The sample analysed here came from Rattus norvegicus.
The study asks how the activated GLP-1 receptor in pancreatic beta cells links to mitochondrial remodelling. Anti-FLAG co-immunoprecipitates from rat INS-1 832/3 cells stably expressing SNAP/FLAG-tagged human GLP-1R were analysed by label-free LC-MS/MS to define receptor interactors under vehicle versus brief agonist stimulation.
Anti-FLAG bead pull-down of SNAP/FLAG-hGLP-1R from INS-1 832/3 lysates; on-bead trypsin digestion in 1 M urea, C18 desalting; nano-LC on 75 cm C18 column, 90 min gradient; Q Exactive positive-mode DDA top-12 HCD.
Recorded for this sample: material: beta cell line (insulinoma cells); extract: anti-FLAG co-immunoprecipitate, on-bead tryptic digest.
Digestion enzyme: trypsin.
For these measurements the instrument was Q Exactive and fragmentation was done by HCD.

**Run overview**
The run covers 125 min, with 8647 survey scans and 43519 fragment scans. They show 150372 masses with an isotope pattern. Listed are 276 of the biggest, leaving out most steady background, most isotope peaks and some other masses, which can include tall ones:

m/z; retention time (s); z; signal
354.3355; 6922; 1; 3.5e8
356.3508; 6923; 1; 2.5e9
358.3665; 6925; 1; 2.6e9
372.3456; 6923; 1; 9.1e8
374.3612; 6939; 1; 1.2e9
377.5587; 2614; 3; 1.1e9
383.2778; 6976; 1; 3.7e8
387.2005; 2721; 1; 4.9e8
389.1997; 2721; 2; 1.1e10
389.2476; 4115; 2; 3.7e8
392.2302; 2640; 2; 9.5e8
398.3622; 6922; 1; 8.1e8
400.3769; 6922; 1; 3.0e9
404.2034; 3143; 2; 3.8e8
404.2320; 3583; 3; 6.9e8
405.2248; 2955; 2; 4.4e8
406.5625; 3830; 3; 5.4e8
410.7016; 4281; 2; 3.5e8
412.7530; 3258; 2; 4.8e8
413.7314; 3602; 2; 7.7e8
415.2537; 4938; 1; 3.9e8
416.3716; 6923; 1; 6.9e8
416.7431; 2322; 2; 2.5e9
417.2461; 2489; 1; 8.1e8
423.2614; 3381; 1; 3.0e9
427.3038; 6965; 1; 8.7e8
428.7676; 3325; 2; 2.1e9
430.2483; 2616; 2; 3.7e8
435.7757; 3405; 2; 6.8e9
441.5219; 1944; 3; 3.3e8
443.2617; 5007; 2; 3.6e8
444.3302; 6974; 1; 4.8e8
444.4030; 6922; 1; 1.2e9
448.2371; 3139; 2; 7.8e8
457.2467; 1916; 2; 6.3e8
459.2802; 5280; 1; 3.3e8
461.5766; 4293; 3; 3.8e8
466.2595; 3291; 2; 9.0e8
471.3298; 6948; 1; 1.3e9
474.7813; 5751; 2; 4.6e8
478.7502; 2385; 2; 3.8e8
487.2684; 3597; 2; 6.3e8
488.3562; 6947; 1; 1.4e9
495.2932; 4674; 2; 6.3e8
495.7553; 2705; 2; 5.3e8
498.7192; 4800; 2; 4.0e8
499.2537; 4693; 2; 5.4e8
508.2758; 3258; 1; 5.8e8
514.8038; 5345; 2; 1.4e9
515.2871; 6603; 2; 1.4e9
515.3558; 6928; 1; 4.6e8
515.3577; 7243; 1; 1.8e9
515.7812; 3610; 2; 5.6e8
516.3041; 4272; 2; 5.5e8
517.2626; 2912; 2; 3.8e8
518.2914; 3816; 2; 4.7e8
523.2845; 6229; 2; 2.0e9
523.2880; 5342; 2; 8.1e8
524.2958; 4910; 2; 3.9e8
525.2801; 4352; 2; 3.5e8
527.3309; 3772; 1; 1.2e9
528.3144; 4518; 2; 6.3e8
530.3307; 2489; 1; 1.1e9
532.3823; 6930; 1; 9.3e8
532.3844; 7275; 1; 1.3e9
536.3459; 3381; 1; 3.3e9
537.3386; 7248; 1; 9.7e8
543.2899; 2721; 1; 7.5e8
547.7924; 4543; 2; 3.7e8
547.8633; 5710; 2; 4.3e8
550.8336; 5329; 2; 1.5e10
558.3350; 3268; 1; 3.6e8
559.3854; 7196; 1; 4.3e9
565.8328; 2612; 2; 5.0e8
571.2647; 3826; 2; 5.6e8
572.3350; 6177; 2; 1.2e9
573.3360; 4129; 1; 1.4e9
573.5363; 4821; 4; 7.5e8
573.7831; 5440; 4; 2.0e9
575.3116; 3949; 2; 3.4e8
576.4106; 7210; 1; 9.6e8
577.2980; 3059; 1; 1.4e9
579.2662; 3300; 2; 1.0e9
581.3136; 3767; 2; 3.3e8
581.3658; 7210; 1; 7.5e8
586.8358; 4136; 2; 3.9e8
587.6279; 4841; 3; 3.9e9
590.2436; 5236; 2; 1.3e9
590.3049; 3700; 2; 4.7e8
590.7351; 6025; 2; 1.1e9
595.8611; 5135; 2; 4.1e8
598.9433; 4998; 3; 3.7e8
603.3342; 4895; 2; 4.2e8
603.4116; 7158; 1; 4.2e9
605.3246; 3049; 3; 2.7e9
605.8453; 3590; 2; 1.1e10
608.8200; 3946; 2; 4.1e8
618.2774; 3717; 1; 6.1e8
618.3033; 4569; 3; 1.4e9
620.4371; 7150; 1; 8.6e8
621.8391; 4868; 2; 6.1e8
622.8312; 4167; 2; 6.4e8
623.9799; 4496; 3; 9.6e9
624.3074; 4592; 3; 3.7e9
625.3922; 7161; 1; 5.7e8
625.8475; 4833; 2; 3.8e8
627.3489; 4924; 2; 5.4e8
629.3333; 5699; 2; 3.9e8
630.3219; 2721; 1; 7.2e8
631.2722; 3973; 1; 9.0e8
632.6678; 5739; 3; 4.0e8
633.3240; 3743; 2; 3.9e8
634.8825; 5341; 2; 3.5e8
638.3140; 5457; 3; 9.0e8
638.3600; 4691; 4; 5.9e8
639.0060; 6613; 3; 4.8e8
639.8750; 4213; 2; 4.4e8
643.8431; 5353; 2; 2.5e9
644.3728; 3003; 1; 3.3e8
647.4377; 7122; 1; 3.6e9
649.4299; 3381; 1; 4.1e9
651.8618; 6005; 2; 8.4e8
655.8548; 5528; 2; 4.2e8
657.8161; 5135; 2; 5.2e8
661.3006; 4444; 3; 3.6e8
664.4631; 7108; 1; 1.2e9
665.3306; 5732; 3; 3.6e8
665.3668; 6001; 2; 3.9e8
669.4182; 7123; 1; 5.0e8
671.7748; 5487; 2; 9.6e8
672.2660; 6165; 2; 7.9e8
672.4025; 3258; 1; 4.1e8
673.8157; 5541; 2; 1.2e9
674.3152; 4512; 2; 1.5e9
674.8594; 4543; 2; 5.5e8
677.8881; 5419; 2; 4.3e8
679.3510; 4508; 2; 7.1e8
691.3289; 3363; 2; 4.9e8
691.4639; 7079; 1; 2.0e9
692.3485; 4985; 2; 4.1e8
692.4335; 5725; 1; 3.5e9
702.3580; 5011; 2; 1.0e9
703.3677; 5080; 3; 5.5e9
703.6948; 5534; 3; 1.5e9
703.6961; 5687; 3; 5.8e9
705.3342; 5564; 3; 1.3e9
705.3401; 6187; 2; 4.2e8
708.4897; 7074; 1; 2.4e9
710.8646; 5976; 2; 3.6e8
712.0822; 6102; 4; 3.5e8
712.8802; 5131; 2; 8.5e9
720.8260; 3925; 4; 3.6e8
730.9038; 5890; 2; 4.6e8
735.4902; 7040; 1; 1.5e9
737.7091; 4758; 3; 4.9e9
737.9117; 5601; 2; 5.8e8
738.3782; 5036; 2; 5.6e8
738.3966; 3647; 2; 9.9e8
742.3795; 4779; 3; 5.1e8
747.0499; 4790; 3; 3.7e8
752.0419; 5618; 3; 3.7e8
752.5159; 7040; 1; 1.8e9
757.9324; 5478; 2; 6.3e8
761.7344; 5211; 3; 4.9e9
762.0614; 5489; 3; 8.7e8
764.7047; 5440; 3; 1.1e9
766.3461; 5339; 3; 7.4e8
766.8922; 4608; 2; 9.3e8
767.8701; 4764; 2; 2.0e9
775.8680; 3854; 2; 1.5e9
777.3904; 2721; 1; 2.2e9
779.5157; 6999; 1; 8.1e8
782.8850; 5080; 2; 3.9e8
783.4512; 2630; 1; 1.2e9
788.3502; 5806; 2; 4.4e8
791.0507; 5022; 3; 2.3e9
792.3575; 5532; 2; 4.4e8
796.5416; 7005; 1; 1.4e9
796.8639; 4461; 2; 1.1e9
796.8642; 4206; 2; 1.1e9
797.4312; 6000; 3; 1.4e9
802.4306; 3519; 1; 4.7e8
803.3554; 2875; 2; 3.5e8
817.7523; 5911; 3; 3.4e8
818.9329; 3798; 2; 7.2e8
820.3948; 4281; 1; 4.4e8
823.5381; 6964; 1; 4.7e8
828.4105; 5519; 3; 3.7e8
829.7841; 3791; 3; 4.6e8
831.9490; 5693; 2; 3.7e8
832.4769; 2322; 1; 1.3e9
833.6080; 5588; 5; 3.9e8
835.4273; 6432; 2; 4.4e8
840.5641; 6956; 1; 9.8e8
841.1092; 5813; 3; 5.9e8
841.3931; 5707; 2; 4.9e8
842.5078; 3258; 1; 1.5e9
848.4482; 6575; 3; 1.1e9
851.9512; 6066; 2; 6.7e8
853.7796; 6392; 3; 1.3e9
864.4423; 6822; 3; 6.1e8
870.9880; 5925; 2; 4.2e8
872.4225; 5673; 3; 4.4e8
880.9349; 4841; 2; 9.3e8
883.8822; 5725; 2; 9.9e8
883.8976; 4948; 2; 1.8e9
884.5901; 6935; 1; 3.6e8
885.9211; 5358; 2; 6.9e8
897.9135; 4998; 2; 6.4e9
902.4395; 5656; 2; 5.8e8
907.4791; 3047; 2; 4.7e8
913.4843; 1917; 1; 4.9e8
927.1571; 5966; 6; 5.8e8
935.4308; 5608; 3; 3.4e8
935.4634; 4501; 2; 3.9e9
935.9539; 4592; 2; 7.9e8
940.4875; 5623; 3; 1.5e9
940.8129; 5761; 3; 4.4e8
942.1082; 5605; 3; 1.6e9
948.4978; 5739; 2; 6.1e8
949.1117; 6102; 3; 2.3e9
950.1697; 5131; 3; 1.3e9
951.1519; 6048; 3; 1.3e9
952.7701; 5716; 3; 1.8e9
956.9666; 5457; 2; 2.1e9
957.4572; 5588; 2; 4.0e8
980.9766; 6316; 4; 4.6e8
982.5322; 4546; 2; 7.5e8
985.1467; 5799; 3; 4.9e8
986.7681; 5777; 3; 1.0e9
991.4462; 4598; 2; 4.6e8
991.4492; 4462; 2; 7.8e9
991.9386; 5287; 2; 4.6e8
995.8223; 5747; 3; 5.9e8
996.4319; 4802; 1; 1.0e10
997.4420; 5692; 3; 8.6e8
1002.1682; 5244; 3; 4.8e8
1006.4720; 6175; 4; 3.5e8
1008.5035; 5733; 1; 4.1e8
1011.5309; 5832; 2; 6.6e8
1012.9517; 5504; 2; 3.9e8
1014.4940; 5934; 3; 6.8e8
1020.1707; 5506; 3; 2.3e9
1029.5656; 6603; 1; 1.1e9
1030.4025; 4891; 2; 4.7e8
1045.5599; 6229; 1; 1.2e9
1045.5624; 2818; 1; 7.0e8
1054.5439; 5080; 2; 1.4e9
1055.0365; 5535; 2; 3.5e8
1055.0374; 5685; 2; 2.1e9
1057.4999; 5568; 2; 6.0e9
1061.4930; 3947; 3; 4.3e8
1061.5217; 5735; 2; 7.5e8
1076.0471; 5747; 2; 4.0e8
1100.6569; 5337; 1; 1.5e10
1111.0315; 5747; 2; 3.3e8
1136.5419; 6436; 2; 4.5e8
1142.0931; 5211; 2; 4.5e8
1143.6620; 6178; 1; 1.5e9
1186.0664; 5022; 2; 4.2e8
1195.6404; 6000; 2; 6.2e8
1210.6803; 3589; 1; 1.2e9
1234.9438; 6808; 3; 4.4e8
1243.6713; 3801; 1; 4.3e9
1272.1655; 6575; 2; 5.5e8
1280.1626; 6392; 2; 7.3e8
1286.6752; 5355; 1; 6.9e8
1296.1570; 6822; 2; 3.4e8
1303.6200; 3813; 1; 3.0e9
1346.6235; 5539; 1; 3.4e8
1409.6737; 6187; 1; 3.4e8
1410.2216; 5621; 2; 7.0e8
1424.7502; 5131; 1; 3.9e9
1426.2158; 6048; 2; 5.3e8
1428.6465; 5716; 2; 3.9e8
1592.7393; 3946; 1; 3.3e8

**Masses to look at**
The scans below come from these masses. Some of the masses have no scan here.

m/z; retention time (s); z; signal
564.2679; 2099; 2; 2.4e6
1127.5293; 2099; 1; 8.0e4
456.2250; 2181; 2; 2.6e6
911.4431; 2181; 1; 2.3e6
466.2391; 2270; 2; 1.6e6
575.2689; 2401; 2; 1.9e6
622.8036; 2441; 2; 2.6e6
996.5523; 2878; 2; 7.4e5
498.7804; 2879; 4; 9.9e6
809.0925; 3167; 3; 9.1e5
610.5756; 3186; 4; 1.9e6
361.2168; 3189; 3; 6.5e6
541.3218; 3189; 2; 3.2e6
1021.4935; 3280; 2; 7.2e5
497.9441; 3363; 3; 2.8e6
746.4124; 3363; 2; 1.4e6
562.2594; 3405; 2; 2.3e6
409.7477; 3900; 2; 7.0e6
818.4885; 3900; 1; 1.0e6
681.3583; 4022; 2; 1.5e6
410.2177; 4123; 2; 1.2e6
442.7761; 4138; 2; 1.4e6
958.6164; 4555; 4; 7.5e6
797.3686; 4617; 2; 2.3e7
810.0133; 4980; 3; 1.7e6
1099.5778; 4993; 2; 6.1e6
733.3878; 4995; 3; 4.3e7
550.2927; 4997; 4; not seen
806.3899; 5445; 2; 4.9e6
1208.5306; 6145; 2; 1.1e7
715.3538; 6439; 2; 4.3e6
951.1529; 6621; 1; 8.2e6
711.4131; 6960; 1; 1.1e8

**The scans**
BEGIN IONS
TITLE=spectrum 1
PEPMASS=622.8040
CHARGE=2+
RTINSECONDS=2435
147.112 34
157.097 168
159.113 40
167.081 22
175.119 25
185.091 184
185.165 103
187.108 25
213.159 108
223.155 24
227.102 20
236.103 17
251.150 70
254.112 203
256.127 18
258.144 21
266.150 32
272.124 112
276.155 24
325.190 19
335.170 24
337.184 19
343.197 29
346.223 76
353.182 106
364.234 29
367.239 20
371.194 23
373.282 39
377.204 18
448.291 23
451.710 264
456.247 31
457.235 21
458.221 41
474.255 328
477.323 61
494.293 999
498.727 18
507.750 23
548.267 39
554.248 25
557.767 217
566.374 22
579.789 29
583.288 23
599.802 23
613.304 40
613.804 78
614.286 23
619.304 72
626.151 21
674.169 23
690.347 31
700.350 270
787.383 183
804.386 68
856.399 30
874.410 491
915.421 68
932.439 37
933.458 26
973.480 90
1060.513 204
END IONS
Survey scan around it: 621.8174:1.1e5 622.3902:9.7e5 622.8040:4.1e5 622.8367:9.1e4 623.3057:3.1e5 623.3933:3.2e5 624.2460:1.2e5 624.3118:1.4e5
Peaks accounted for: y1 (147.112) | y2 (276.155) | y3 (377.204) | y4 (474.255) | y6 (700.350) | y7 (787.383) | y8 (874.410) | y9 (973.480) | y10 (1060.513) | b2 (185.091) | b3 (272.124) | b4 (371.194) | b5 (458.221) | y2-H2O (258.144) | y4-H2O (456.247) | y8-H2O (856.399) | b2-H2O (167.081) | b3-H2O (254.112) | b4-H2O (353.182) | a2 (157.097) | a4 (343.197) | p-H2O^2 (613.804) | p-NH3^2 (614.286) | internal-SV-CO (159.113) | internal-SV (187.108) | internal-PE (227.102) | internal-PEPTE (554.248)
Plausible peptides:
  SPSVSSPEPTEK | 99%

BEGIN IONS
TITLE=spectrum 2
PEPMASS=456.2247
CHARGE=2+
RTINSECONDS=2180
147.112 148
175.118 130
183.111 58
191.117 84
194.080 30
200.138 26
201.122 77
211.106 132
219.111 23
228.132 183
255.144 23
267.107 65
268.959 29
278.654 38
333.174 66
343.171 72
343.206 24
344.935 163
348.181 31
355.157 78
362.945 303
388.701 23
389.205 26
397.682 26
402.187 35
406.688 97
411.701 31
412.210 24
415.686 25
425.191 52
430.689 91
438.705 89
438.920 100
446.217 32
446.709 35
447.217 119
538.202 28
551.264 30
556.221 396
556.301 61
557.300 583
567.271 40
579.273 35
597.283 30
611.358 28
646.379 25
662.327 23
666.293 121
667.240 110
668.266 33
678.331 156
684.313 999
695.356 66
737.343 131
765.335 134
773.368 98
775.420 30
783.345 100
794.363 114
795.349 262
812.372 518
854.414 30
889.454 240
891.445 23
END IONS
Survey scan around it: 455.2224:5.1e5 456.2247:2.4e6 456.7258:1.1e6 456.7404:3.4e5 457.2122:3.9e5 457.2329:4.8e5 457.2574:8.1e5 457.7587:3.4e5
Peaks accounted for: y1 (147.112) | y3 (333.174) | y5 (597.283) | y6 (684.313) | y7 (812.372) | y7^2 (406.688) | b2 (228.132) | b5 (579.273) | b7 (765.335) | y7-H2O (794.363) | y7-NH3 (795.349) | y7-H2O^2 (397.682) | b2-NH3 (211.106) | a2 (200.138) | a7 (737.343) | p-H2O^2 (447.217) | internal-SL-H2O (183.111) | internal-SL (201.122)
Plausible peptides:
  VQSLEGEK plus a sodium ion in place of a proton (+21.982 Da), site not determined | 90%

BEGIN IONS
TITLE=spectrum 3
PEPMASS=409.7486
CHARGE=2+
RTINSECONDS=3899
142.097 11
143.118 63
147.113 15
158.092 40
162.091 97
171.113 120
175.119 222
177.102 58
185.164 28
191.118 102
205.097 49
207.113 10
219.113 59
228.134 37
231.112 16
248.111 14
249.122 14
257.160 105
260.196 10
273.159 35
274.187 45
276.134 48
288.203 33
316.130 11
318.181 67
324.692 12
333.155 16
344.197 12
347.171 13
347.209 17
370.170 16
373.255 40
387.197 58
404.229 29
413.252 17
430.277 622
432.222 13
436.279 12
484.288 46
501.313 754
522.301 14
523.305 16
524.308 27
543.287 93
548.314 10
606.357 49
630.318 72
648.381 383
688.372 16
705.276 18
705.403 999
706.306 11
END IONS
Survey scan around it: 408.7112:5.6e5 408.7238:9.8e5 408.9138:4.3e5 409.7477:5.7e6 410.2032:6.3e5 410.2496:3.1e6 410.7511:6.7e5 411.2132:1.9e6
Peaks accounted for: y1 (175.119) | y2 (274.187) | y3 (373.255) | y4 (430.277) | y5 (501.313) | y6 (648.381) | y6^2 (324.692) | y7 (705.403) | b2 (171.113) | b3 (318.181) | y1-NH3 (158.092) | y2-NH3 (257.160) | y4-NH3 (413.252) | y5-NH3 (484.288) | y7-NH3 (688.372) | a2 (143.118) | internal-GF-CO (177.102) | internal-FA-CO (191.118) | internal-GF (205.097) | internal-FA (219.113) | internal-AGV (228.134) | internal-GFA (276.134) | internal-GFAG (333.155)
Plausible peptides:
  LGFAGVVR | 99%

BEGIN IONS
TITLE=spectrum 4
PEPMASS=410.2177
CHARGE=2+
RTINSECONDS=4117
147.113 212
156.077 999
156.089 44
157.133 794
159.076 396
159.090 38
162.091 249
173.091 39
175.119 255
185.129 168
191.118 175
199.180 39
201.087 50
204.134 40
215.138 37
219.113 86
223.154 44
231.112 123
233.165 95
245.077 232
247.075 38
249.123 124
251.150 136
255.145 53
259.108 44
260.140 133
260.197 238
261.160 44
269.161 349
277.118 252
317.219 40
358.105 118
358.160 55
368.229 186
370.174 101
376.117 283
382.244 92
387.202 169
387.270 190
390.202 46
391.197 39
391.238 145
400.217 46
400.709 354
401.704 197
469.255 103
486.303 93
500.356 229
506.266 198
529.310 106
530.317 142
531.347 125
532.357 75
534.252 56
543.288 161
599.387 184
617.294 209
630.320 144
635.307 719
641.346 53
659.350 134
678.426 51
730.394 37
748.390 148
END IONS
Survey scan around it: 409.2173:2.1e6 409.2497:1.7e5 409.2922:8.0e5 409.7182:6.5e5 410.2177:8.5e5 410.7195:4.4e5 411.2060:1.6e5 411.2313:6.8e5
Peaks accounted for: y1 (147.113) | y2 (260.197) | y3 (391.238) | y4 (506.266) | y5 (635.307) | y6 (748.390) | b2 (185.129) | y5-H2O (617.294) | a2 (157.133) | p-NH3^2 (401.704) | internal-EDM-H2O (358.105) | internal-LED (358.160) | internal-EDM (376.117)
Plausible peptides:
  ALEDMLK | 99%

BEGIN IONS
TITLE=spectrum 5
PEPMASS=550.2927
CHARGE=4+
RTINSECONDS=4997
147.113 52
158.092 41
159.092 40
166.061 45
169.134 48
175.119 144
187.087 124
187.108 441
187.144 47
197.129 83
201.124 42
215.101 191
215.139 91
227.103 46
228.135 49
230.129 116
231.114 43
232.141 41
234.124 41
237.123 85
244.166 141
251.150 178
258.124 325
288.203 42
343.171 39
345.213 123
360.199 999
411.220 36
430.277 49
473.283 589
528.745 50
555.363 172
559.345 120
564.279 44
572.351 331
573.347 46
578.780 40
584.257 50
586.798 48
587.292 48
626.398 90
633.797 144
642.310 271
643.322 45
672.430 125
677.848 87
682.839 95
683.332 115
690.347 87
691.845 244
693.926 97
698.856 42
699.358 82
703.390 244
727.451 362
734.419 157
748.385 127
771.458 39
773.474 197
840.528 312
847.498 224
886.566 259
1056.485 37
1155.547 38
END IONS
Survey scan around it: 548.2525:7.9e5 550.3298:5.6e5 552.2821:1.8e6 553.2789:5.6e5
Peaks accounted for: y1 (175.119) | y2 (232.141) | y4 (360.199) | y5 (473.283) | y6 (572.351) | y7 (703.390) | b2 (197.129) | b5 (584.257) | b9 (1056.485) | b9^2 (528.745) | b10 (1155.547) | b11^2 (642.310) | b12^2 (691.845) | b13^2 (748.385) | y1-NH3 (158.092) | y4-NH3 (343.171) | b11-NH3^2 (633.797) | b12-H2O^2 (682.839) | b12-NH3^2 (683.332) | a2 (169.134) | internal-PE (227.103) | internal-VQ (228.135) | internal-MV (231.114)
Plausible peptides:
  VPEEEKETNVQVLMVLGAGR | 99%
Likely interfering peptide: DVLTITLTPK (2+), giving y1 (147.113) | b2 (215.101) | y2 (244.166) | y3 (345.213) | y5 (559.345) | y6 (672.430) | y7 (773.474) | y8 (886.566)

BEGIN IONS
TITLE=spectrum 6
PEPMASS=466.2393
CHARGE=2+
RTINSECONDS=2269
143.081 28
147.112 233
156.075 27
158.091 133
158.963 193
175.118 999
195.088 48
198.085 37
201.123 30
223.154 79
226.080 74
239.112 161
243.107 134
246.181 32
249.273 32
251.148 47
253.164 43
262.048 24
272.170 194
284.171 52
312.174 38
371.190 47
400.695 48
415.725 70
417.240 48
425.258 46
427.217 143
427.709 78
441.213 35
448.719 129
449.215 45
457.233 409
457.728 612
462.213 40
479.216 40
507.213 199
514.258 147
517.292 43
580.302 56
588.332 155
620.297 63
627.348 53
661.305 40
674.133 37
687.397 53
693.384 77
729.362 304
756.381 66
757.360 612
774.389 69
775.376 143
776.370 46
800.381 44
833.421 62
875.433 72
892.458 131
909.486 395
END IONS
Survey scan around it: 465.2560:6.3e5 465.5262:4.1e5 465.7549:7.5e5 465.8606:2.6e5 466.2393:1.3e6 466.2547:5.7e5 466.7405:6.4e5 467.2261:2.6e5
Peaks accounted for: y1 (175.118) | y2 (312.174) | y3 (425.258) | b2 (243.107) | b4 (507.213) | b5 (620.297) | b6 (757.360) | y1-NH3 (158.091) | b2-NH3 (226.080) | a4 (479.216) | a6 (729.362) | p-H2O^2 (457.233) | p-NH3^2 (457.728) | internal-IH-CO (223.154) | internal-IH (251.148)
Plausible peptides:
  QNLEIHR and a sodium ion in place of a proton (+21.982 Da), position not fixed by the fragments | 85%

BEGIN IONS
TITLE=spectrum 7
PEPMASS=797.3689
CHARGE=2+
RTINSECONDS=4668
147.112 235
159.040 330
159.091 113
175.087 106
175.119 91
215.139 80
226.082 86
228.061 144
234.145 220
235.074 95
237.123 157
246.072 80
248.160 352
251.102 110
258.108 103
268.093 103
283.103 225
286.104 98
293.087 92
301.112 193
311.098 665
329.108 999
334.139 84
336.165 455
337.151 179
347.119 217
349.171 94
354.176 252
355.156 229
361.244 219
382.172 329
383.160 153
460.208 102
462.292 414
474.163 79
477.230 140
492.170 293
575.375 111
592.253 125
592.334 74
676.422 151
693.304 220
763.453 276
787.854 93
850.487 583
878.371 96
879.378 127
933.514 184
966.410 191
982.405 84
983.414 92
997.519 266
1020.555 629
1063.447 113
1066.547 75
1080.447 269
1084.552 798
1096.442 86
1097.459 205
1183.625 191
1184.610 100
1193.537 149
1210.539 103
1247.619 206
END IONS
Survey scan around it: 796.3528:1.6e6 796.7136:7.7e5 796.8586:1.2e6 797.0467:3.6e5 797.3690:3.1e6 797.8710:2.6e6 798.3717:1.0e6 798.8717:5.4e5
Peaks accounted for: y1 (147.112) | y2 (248.160) | y3 (361.244) | y4 (462.292) | y5 (575.375) | y6 (676.422) | y7 (763.453) | y8 (850.487) | y9 (997.519) | y10 (1084.552) | y11 (1247.619) | b1 (159.040) | b2 (246.072) | b3 (347.119) | y10-CH4SO (1020.555) | y10-H2O (1066.547) | y11-CH4SO (1183.625) | b2-H2O (228.061) | b3-H2O (329.108) | b4-H2O (492.170) | internal-TL (215.139) | internal-SM[+15.9949] (235.074) | internal-YS (251.102)
Plausible peptides:
  [+43.0058]-DSTYSM[+15.9949]SSTLTLTK | 90%

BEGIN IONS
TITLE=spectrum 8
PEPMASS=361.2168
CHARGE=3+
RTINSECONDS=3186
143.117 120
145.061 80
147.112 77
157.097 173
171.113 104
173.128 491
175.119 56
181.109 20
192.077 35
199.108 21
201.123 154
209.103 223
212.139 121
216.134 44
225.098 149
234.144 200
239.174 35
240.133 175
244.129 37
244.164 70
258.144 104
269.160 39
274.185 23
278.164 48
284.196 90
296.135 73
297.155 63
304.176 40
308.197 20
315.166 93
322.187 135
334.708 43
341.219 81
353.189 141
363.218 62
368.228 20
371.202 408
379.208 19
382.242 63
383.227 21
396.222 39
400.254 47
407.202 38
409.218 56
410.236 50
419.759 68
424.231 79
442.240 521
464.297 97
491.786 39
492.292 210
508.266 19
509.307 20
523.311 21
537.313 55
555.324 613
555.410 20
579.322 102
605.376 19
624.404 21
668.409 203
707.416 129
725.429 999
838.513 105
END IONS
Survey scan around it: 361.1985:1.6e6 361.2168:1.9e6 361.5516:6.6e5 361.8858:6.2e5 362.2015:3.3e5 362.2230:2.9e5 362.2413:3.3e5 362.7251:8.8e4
Peaks accounted for: y1 (147.112) | y2 (234.144) | y3 (371.202) | y4 (442.240) | y5 (555.324) | y5^2 (278.164) | y6 (668.409) | y6^2 (334.708) | y7 (725.429) | y7^2 (363.218) | y8 (838.513) | y8^2 (419.759) | y10^2 (491.786) | b2 (157.097) | b3 (244.129) | y3-H2O (353.189) | y4-H2O (424.231) | y5-H2O (537.313) | y5-H2O^2 (269.160) | y7-H2O (707.416) | b5-H2O (396.222) | b6-H2O (509.307) | a3 (216.134) | internal-LG-CO (143.117) | internal-GS (145.061) | internal-LG (171.113) | internal-SL-CO (173.128) | internal-AH-CO (181.109) | internal-SL (201.123) | internal-AH (209.103) | internal-HS (225.098) | internal-GSL-H2O (240.133) | internal-GSL (258.144) | internal-LGL (284.196) | internal-AHS (296.135) | internal-GSLG (315.166) | internal-LAH (322.187) | internal-LAHS (409.218)
Plausible peptides:
  VGSLGLLAHSK | 99%

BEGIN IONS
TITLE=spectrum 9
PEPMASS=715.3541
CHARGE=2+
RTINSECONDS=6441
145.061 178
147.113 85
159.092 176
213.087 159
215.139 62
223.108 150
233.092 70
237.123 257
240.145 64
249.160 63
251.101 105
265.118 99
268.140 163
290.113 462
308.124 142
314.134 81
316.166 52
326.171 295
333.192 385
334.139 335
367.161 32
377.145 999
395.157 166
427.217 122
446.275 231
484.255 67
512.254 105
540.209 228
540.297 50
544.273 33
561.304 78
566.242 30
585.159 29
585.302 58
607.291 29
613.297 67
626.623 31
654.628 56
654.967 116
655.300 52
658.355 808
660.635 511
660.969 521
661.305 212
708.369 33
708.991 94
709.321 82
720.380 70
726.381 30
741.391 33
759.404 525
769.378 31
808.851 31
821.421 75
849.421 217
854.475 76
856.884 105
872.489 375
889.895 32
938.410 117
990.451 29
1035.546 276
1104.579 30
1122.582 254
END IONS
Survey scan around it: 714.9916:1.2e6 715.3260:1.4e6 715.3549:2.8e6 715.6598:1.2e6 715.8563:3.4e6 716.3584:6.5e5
Peaks accounted for: y1 (147.113) | y2 (333.192) | y3 (446.275) | y4 (561.304) | y5 (658.355) | y6 (759.404) | y7 (872.489) | y8 (1035.546) | y9 (1122.582) | b1 (145.061) | b2 (308.124) | b3 (395.157) | y2-NH3 (316.166) | y4-NH3 (544.273) | y6-H2O (741.391) | y7-H2O (854.475) | y9-H2O (1104.579) | b2-H2O (290.113) | b3-H2O (377.145) | b4-H2O (540.209) | a3 (367.161) | internal-PD (213.087) | internal-LT (215.139) | internal-YS-CO (223.108) | internal-YS-H2O (233.092) | internal-YS (251.101) | internal-TPD (314.134) | internal-PDL (326.171) | internal-LTPD (427.217) | internal-PDLW (512.254) | imm W (159.092)
Plausible peptides:
  [+43.0058]-TYSYLTPDLWK | 90%

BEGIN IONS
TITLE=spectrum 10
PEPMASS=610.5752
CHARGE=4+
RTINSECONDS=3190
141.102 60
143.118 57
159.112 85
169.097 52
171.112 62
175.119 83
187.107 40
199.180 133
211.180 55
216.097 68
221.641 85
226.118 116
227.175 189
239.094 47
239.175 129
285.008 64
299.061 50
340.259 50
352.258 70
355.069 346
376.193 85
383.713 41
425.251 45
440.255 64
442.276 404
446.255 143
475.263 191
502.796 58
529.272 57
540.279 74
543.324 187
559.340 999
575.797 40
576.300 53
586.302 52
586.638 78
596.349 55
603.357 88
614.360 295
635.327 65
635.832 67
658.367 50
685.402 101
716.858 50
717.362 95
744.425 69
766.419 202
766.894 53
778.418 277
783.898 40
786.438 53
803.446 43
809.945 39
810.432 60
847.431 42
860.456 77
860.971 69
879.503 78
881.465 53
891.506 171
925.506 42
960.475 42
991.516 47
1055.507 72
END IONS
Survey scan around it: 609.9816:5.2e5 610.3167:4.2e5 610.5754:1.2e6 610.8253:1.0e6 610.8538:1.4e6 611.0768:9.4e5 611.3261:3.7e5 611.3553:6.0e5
Peaks accounted for: y1 (175.119) | y4 (442.276) | y4^2 (221.641) | y5 (543.324) | y6 (614.360) | y7 (685.402) | y8 (786.438) | b2 (171.112) | y4-NH3 (425.251) | y6-H2O (596.349) | y16-H2O^2 (744.425) | y17-H2O^2 (809.945) | y17-NH3^2 (810.432) | y18-NH3^2 (860.971) | a2 (143.118)
Plausible peptides:
  VANTSTQTMGPR[+28.0313]PAAAATAATPAVR | 30%

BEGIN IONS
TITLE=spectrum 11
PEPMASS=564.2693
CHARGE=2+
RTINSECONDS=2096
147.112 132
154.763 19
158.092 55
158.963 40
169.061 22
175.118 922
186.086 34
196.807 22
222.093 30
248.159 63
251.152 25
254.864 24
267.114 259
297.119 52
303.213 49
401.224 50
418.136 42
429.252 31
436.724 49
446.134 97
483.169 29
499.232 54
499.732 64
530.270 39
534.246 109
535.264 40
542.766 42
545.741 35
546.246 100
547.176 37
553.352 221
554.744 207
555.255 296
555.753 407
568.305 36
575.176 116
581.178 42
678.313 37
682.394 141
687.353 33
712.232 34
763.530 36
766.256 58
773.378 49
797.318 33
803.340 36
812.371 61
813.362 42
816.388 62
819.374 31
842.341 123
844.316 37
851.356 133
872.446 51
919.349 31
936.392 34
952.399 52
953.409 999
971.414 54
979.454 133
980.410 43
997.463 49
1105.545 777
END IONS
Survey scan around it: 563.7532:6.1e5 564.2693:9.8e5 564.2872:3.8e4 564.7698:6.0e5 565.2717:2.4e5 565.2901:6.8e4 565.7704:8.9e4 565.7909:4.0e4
Peaks accounted for: y1 (175.118) | y2 (303.213) | y4 (553.352) | y5 (682.394) | b3 (446.134) | b4 (575.176) | b5 (712.232) | b7 (953.409) | y1-NH3 (158.092) | y6-NH3 (816.388) | y7-NH3 (979.454) | b7-NH3 (936.392) | a2 (267.114) | a3 (418.136) | p-H2O^2 (555.255) | p-NH3^2 (555.753)
Plausible peptides:
  MYEEHLKR, carrying a sodium ion in place of a proton (+21.982 Da) at an undetermined site | 90%

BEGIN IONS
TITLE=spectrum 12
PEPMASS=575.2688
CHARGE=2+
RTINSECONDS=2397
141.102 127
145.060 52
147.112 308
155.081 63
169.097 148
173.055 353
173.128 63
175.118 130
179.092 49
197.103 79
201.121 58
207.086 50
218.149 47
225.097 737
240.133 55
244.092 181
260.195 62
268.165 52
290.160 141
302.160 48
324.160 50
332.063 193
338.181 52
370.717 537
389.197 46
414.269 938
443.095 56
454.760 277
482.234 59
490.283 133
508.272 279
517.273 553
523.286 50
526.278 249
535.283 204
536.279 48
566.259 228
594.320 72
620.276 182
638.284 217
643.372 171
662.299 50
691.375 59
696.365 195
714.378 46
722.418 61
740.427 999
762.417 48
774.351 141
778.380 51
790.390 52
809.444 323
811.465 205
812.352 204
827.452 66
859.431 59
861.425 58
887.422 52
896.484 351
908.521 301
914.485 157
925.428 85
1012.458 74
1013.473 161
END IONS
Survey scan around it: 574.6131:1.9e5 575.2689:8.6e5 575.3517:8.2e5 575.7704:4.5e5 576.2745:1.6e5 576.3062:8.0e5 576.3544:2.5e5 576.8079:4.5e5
Peaks accounted for: y1 (147.112) | y2 (260.195) | y4 (414.269) | y8 (812.352) | y9 (925.428) | y10 (1012.458) | b2 (225.097) | b3 (338.181) | b5 (482.234) | y8-H3PO4 (714.378) | y9-H3PO4 (827.452) | y10-H3PO4 (914.485) | b2-H2O (207.086) | b7-H3PO4 (638.284) | a2 (197.103) | p-H3PO4^2 (526.278) | p-H2O^2 (566.259) | internal-PGI (268.165)
Plausible peptides:
  HSLSGSS[+79.9663]PGIK | 70%
  HSLSGS[+79.9663]SPGIK | 25%
Too few site-determining ions to place the modification firmly.

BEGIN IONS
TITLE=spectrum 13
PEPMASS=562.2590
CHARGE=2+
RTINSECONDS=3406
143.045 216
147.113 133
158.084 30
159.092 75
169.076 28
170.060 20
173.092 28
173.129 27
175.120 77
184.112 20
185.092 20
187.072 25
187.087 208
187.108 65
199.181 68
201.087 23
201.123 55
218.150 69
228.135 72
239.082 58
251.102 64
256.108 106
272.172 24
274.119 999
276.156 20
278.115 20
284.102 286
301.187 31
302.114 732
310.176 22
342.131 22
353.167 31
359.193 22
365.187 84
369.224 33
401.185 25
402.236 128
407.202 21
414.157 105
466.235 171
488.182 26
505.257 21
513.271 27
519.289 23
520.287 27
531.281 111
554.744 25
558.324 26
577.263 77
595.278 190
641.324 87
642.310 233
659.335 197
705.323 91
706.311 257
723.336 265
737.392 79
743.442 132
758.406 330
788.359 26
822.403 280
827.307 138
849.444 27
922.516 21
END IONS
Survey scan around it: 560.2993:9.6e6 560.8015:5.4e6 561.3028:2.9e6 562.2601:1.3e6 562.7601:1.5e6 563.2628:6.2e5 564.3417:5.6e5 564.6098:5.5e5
Peaks accounted for: y1 (147.113) | y2 (218.150) | y3 (365.187) | y4 (466.235) | y5 (595.278) | y6 (723.336) | y7 (822.403) | b2 (302.114) | b3 (401.185) | y2-NH3 (201.123) | y3-CH4SO (301.187) | y4-CH4SO (402.236) | y5-CH4SO (531.281) | y5-H2O (577.263) | y6-CH4SO (659.335) | y6-H2O (705.323) | y6-NH3 (706.311) | y6-H2O^2 (353.167) | y7-CH4SO (758.406) | b2-H2O (284.102) | a2 (274.119) | internal-VQ (228.135) | imm W (159.092)
Plausible peptides:
  DWVQETM[+15.9949]AK | 99%

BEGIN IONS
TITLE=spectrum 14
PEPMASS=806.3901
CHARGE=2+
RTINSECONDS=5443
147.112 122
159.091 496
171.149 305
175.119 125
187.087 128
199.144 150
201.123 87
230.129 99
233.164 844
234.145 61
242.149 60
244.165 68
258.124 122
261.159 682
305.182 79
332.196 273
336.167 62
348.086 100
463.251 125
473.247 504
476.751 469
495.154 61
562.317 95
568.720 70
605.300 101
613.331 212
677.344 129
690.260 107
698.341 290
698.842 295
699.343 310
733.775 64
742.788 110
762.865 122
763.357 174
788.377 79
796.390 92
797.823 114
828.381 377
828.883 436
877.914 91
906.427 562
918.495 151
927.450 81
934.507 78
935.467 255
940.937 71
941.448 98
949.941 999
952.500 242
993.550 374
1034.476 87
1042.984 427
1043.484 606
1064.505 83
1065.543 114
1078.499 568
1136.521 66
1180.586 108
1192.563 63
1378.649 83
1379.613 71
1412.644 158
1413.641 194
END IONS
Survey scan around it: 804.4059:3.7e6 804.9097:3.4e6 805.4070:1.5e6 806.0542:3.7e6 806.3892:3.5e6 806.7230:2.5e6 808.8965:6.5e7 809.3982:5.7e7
Peaks accounted for: y1 (147.112) | y3 (305.182) | y5 (463.251) | y6 (562.317) | y7 (677.344) | y9 (918.495) | y10 (1065.543) | y11 (1180.586) | y13 (1412.644) | b2 (199.144) | y2-NH3 (201.123) | b7-H2O (788.377) | a2 (171.149) | y13 13C (1413.641)
Plausible peptides:
  VVCEDFLQDVSASAK with an M+1 precursor | 90%

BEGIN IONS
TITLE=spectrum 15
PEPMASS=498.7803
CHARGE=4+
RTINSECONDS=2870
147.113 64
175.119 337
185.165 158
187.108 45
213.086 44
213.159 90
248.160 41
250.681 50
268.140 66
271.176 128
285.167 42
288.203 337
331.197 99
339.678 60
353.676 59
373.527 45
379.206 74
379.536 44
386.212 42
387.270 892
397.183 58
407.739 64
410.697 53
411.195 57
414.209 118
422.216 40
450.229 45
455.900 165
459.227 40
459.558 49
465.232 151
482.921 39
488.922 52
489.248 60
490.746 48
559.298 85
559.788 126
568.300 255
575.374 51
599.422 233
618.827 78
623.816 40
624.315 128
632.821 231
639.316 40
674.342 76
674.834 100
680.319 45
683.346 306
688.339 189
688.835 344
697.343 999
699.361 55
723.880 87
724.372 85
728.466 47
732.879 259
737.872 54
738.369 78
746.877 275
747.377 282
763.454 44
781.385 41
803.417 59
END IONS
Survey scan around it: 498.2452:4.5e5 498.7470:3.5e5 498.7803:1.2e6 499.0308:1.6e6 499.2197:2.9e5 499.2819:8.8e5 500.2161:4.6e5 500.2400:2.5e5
Peaks accounted for: y1 (175.119) | y2 (288.203) | y3 (387.270) | y4^2 (250.681) | y5 (599.422) | y6 (728.466) | b2 (285.167) | b3 (414.209) | b5 (639.316) | b9^2 (568.300) | b9^3 (379.206) | b10^2 (632.821) | b10^3 (422.216) | b11^2 (697.343) | b11^3 (465.232) | b12^2 (746.877) | b13^2 (803.417) | y2-NH3 (271.176) | b2-NH3 (268.140) | b3-NH3 (397.183) | b9-H2O^2 (559.298) | b9-NH3^2 (559.788) | b10-H2O^2 (623.816) | b10-NH3^2 (624.315) | b11-H2O^2 (688.339) | b11-NH3^2 (688.835) | b12-H2O^2 (737.872) | b12-NH3^2 (738.369) | a3 (386.212) | internal-VL-CO (185.165) | internal-PD (213.086) | internal-VL (213.159) | b12^2 13C (747.377)
Plausible peptides:
  QREPQKRPDEEVLVLR | 99%

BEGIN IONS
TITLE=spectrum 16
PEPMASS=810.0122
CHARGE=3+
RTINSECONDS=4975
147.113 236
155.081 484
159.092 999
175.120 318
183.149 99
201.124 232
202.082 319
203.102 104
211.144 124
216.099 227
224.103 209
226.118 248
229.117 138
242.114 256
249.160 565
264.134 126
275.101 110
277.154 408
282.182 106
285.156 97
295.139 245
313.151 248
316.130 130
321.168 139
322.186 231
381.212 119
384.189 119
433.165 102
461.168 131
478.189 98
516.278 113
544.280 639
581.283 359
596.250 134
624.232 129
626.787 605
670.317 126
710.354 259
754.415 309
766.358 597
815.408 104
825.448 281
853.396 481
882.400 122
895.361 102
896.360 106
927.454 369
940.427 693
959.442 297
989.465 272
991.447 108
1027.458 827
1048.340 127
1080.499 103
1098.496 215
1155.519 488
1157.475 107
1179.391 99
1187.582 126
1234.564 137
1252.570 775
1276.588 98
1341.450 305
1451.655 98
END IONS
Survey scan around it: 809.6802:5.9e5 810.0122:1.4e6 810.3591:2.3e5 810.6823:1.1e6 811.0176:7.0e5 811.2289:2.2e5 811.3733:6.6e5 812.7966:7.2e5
Peaks accounted for: y1 (175.120) | y4 (581.283) | y6 (766.358) | y7 (853.396) | y8 (940.427) | y9 (1027.458) | y10 (1098.496) | y11 (1155.519) | y12 (1252.570) | y12^2 (626.787) | b4 (478.189) | y12-H2O (1234.564) | b2-NH3 (275.101) | b4-NH3 (461.168) | b5-NH3 (624.232) | b9-H2O (895.361) | a2 (264.134) | internal-PG (155.081) | internal-GSA (216.099) | internal-PGA (226.118) | internal-PGAS (313.151) | imm W (159.092) | b9-H2O 13C (896.360)
Plausible peptides:
  QYDAYGSAGFDPGASSSGQGYWR with an M+1 precursor | 90%

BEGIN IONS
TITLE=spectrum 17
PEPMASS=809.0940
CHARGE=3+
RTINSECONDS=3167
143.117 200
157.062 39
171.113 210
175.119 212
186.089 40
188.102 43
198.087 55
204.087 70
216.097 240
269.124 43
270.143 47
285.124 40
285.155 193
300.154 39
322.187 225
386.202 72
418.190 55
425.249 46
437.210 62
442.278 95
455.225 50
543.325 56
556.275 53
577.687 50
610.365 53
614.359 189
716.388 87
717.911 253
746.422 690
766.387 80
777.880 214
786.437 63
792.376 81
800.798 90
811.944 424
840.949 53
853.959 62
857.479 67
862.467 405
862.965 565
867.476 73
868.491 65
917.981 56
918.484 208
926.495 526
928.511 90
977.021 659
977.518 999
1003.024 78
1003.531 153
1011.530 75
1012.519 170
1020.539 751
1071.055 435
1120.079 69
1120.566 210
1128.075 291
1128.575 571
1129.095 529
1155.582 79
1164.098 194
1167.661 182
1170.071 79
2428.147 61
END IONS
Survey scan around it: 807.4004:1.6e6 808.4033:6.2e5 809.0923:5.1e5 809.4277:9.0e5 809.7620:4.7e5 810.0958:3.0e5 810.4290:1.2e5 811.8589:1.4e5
Peaks accounted for: y1 (175.119) | y4 (442.278) | y5 (543.325) | y6 (614.359) | y8 (786.437) | y9 (857.479) | y10 (928.511) | y13 (1167.661) | y15^2 (717.911) | y16^2 (746.422) | y17^2 (811.944) | y18^2 (862.467) | y19^2 (926.495) | y20^2 (977.021) | y21^2 (1020.539) | y22^2 (1071.055) | y23^2 (1128.075) | b2 (171.113) | b3 (285.155) | b4 (386.202) | y4-NH3 (425.249) | y18-NH3^2 (853.959) | y19-NH3^2 (917.981) | y21-H2O^2 (1011.530) | b5-H2O (455.225) | b6-H2O (556.275) | a2 (143.117) | internal-AN (186.089) | internal-NT-CO (188.102) | internal-NT-H2O (198.087) | internal-NT (216.097) | internal-ATP (270.143) | internal-TSTQ (418.190) | y18^2 13C (862.965) | y20^2 13C (977.518) | y23^2 13C (1128.575)
Plausible peptides:
  VANTSTQTMGPR[+14.0157]PAAAATAATPAVR | 85%

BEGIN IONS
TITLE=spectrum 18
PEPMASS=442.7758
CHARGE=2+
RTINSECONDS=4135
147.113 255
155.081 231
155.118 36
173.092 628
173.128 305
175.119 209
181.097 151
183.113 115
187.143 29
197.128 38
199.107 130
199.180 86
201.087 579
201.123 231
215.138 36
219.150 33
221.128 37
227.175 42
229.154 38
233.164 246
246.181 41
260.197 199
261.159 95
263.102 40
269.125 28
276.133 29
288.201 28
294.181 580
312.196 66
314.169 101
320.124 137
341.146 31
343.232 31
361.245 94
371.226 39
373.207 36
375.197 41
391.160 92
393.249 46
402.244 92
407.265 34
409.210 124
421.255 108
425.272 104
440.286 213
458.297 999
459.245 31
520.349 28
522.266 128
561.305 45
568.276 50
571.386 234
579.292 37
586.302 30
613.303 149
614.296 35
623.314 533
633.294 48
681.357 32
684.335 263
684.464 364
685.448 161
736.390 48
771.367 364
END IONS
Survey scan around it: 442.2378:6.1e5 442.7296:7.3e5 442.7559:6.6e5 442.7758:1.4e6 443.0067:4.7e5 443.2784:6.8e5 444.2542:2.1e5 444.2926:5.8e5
Peaks accounted for: y1 (147.113) | y2 (260.197) | y3 (361.245) | y4 (458.297) | y5 (571.386) | y6 (684.464) | b2 (201.087) | b3 (314.169) | y3-H2O (343.232) | y4-H2O (440.286) | a2 (173.092)
Plausible peptides:
  AELLPTIK | 99%

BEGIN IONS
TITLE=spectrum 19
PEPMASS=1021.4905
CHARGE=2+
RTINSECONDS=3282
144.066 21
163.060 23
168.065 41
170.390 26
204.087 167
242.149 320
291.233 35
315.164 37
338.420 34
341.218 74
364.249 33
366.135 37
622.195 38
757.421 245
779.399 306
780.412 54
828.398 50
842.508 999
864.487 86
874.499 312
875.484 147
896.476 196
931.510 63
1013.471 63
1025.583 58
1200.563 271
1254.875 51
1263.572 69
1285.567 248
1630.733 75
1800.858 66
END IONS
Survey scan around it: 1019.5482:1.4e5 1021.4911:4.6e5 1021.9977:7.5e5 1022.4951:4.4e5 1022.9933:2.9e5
Peaks accounted for: y7 (757.421) | y14 (1630.733) | b2 (242.149) | b3 (341.218) | b11 (1285.567) | y3-NH3 (315.164)
Plausible peptides:
  LQVASDENYKDPTNLQGK plus a sodium ion in place of a proton (+21.982 Da), site not determined | 40%

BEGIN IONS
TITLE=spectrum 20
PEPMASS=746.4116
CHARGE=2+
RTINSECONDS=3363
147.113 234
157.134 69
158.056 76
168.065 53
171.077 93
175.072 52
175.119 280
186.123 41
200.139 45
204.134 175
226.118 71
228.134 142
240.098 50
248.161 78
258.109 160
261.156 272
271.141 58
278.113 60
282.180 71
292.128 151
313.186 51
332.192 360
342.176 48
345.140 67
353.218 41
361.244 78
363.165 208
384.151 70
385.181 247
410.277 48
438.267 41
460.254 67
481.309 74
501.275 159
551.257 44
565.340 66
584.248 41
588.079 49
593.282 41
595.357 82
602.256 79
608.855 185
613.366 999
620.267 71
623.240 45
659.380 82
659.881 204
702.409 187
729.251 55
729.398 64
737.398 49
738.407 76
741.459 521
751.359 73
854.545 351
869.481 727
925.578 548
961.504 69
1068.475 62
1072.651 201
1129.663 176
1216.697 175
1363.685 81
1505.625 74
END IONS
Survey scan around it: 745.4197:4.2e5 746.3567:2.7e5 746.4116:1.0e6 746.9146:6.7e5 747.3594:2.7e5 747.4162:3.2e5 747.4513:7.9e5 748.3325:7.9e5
Peaks accounted for: y1 (147.113) | y2 (204.134) | y3 (261.156) | y4 (332.192) | y7 (613.366) | y8 (741.459) | y9 (854.545) | y10 (925.578) | y11 (1072.651) | y12 (1129.663) | y12^2 (565.340) | y13 (1216.697) | y13^2 (608.855) | y14^2 (659.380) | b2 (175.072) | b8 (751.359) | y2-H2O (186.123) | b3-H2O (258.109) | b4-H2O (345.140) | b7-H2O (620.267) | p-H2O^2 (737.398) | internal-PAI (282.180) | internal-SGF (292.128) | internal-AIAG (313.186) | internal-PAIA (353.218) | internal-SGFA (363.165) | internal-AIKP (410.277)
Plausible peptides:
  SSTSGFAIKPAIAGGK | 99%

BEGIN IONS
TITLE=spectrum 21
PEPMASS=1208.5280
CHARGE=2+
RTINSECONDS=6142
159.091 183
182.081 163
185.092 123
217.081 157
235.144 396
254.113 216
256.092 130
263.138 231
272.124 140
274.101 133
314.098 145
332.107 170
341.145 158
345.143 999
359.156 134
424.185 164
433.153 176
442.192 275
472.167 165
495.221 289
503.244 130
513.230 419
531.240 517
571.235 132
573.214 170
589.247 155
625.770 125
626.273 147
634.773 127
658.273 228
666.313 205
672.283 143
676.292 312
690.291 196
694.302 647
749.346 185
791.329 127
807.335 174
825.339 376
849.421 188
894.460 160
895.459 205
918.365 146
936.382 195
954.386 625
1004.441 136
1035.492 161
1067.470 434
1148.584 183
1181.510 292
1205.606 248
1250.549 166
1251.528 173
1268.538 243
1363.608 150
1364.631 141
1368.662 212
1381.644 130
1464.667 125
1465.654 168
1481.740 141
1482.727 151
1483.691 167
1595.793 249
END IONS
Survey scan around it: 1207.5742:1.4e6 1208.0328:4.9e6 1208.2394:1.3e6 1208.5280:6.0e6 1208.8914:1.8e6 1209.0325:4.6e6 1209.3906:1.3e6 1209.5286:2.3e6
Peaks accounted for: none
Plausible peptides: unassigned

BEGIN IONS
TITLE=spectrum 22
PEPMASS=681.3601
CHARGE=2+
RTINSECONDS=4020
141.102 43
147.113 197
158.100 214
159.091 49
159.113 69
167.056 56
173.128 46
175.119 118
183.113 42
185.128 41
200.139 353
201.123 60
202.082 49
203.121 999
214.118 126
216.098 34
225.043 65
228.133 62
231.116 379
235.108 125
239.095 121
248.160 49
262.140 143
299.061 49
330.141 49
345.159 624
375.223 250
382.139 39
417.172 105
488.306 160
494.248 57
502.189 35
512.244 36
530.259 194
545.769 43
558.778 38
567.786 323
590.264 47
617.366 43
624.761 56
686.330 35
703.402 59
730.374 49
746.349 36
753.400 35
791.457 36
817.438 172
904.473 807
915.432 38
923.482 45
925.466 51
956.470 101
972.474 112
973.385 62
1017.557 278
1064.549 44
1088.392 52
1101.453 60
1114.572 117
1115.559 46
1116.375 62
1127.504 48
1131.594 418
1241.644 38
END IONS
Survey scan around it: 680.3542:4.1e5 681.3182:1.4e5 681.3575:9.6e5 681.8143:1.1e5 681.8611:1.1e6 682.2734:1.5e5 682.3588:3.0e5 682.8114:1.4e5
Peaks accounted for: y1 (147.113) | y2 (262.140) | y3 (375.223) | y4 (488.306) | y6 (703.402) | y7 (817.438) | y8 (904.473) | y9 (1017.557) | y10 (1131.594) | b2 (231.116) | b3 (345.159) | b7 (746.349) | y10-NH3 (1114.572) | a2 (203.121) | internal-IS-CO (173.128) | internal-IS-H2O (183.113) | internal-NI-CO (200.139) | internal-IS (201.123) | internal-SN (202.082) | internal-VN (214.118) | internal-SQ (216.098) | internal-NI (228.133) | internal-NSQ (330.141) | internal-SNSQ (417.172)
Plausible peptides:
  MVNISNSQILDK | 99%

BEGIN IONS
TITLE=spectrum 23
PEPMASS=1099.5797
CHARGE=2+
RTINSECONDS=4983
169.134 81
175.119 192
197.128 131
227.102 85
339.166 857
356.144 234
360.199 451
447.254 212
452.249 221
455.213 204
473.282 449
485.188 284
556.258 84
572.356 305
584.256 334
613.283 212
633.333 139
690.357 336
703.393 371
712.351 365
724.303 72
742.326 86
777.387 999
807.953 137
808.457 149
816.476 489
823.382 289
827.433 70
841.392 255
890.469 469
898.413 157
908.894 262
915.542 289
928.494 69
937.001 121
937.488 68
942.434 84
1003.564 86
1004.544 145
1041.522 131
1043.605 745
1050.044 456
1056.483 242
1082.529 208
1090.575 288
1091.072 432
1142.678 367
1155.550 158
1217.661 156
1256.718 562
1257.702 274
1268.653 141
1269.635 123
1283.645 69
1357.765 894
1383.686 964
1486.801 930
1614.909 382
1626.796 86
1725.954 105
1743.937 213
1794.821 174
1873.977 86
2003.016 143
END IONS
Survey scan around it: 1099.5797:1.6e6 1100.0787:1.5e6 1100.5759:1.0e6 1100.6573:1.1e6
The same neutral mass as scan 5, in a different charge state and at about the same time. The peaks in common include that scan's b5, b9, b10, y1, y4, y5, y6 and y7.
Peaks accounted for: y1 (175.119) | y4 (360.199) | y5 (473.282) | y6 (572.356) | y7 (703.393) | y8 (816.476) | y9 (915.542) | y10 (1043.605) | y11 (1142.678) | y12 (1256.718) | y13 (1357.765) | y14 (1486.801) | y15 (1614.909) | y15^2 (807.953) | y16 (1743.937) | y17^2 (937.001) | y19^2 (1050.044) | b2 (197.128) | b4 (455.213) | b5 (584.256) | b6 (712.351) | b7 (841.392) | b8 (942.434) | b9 (1056.483) | b10 (1155.550) | b14 (1626.796) | y17-NH3^2 (928.494) | y19-NH3^2 (1041.522) | b7-H2O (823.382) | a2 (169.134) | a5 (556.258) | p-H2O^2 (1090.575) | p-NH3^2 (1091.072) | internal-PE (227.102) | internal-PEE (356.144) | internal-PEEE (485.188) | internal-PEEEK (613.283) | internal-PEEEKE (742.326) | y15^2 13C (808.457)
Plausible peptides:
  VPEEEKETNVQVLMVLGAGR | 99%

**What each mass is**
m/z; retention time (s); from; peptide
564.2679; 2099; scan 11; MYEEHLKR with a sodium ion in place of a proton (+21.982 Da); the site is not settled
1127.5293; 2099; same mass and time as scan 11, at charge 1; MYEEHLKR, carrying a sodium ion in place of a proton (+21.982 Da) at an undetermined site
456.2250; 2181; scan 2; VQSLEGEK + a sodium ion in place of a proton (+21.982 Da) (site open)
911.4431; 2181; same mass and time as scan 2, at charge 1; VQSLEGEK and a sodium ion in place of a proton (+21.982 Da), position not fixed by the fragments
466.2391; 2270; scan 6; QNLEIHR with a sodium ion in place of a proton (+21.982 Da); the site is not settled
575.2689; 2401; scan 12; HSLSGSS[+79.9663]PGIK (site uncertain)
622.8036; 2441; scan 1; SPSVSSPEPTEK
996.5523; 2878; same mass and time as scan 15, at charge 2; QREPQKRPDEEVLVLR
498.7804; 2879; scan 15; QREPQKRPDEEVLVLR
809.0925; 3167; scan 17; VANTSTQTMGPR[+14.0157]PAAAATAATPAVR
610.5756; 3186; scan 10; VANTSTQTMGPR[+28.0313]PAAAATAATPAVR (only a guess)
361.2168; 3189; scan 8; VGSLGLLAHSK
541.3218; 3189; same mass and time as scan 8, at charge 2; VGSLGLLAHSK
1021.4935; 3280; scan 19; LQVASDENYKDPTNLQGK plus a sodium ion in place of a proton (+21.982 Da), site not determined (only a guess)
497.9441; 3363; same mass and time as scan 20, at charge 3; SSTSGFAIKPAIAGGK
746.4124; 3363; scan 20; SSTSGFAIKPAIAGGK
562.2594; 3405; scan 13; DWVQETM[+15.9949]AK
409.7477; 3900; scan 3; LGFAGVVR
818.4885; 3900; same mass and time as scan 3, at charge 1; LGFAGVVR
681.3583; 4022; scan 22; MVNISNSQILDK
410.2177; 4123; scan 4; ALEDMLK
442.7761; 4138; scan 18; AELLPTIK
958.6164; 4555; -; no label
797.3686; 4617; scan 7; [+43.0058]-DSTYSM[+15.9949]SSTLTLTK
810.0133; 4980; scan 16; QYDAYGSAGFDPGASSSGQGYWR with an M+1 precursor
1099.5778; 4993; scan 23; VPEEEKETNVQVLMVLGAGR
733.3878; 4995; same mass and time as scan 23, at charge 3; VPEEEKETNVQVLMVLGAGR
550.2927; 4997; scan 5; VPEEEKETNVQVLMVLGAGR
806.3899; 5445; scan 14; VVCEDFLQDVSASAK with an M+1 precursor
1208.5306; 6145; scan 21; no label
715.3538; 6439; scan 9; [+43.0058]-TYSYLTPDLWK
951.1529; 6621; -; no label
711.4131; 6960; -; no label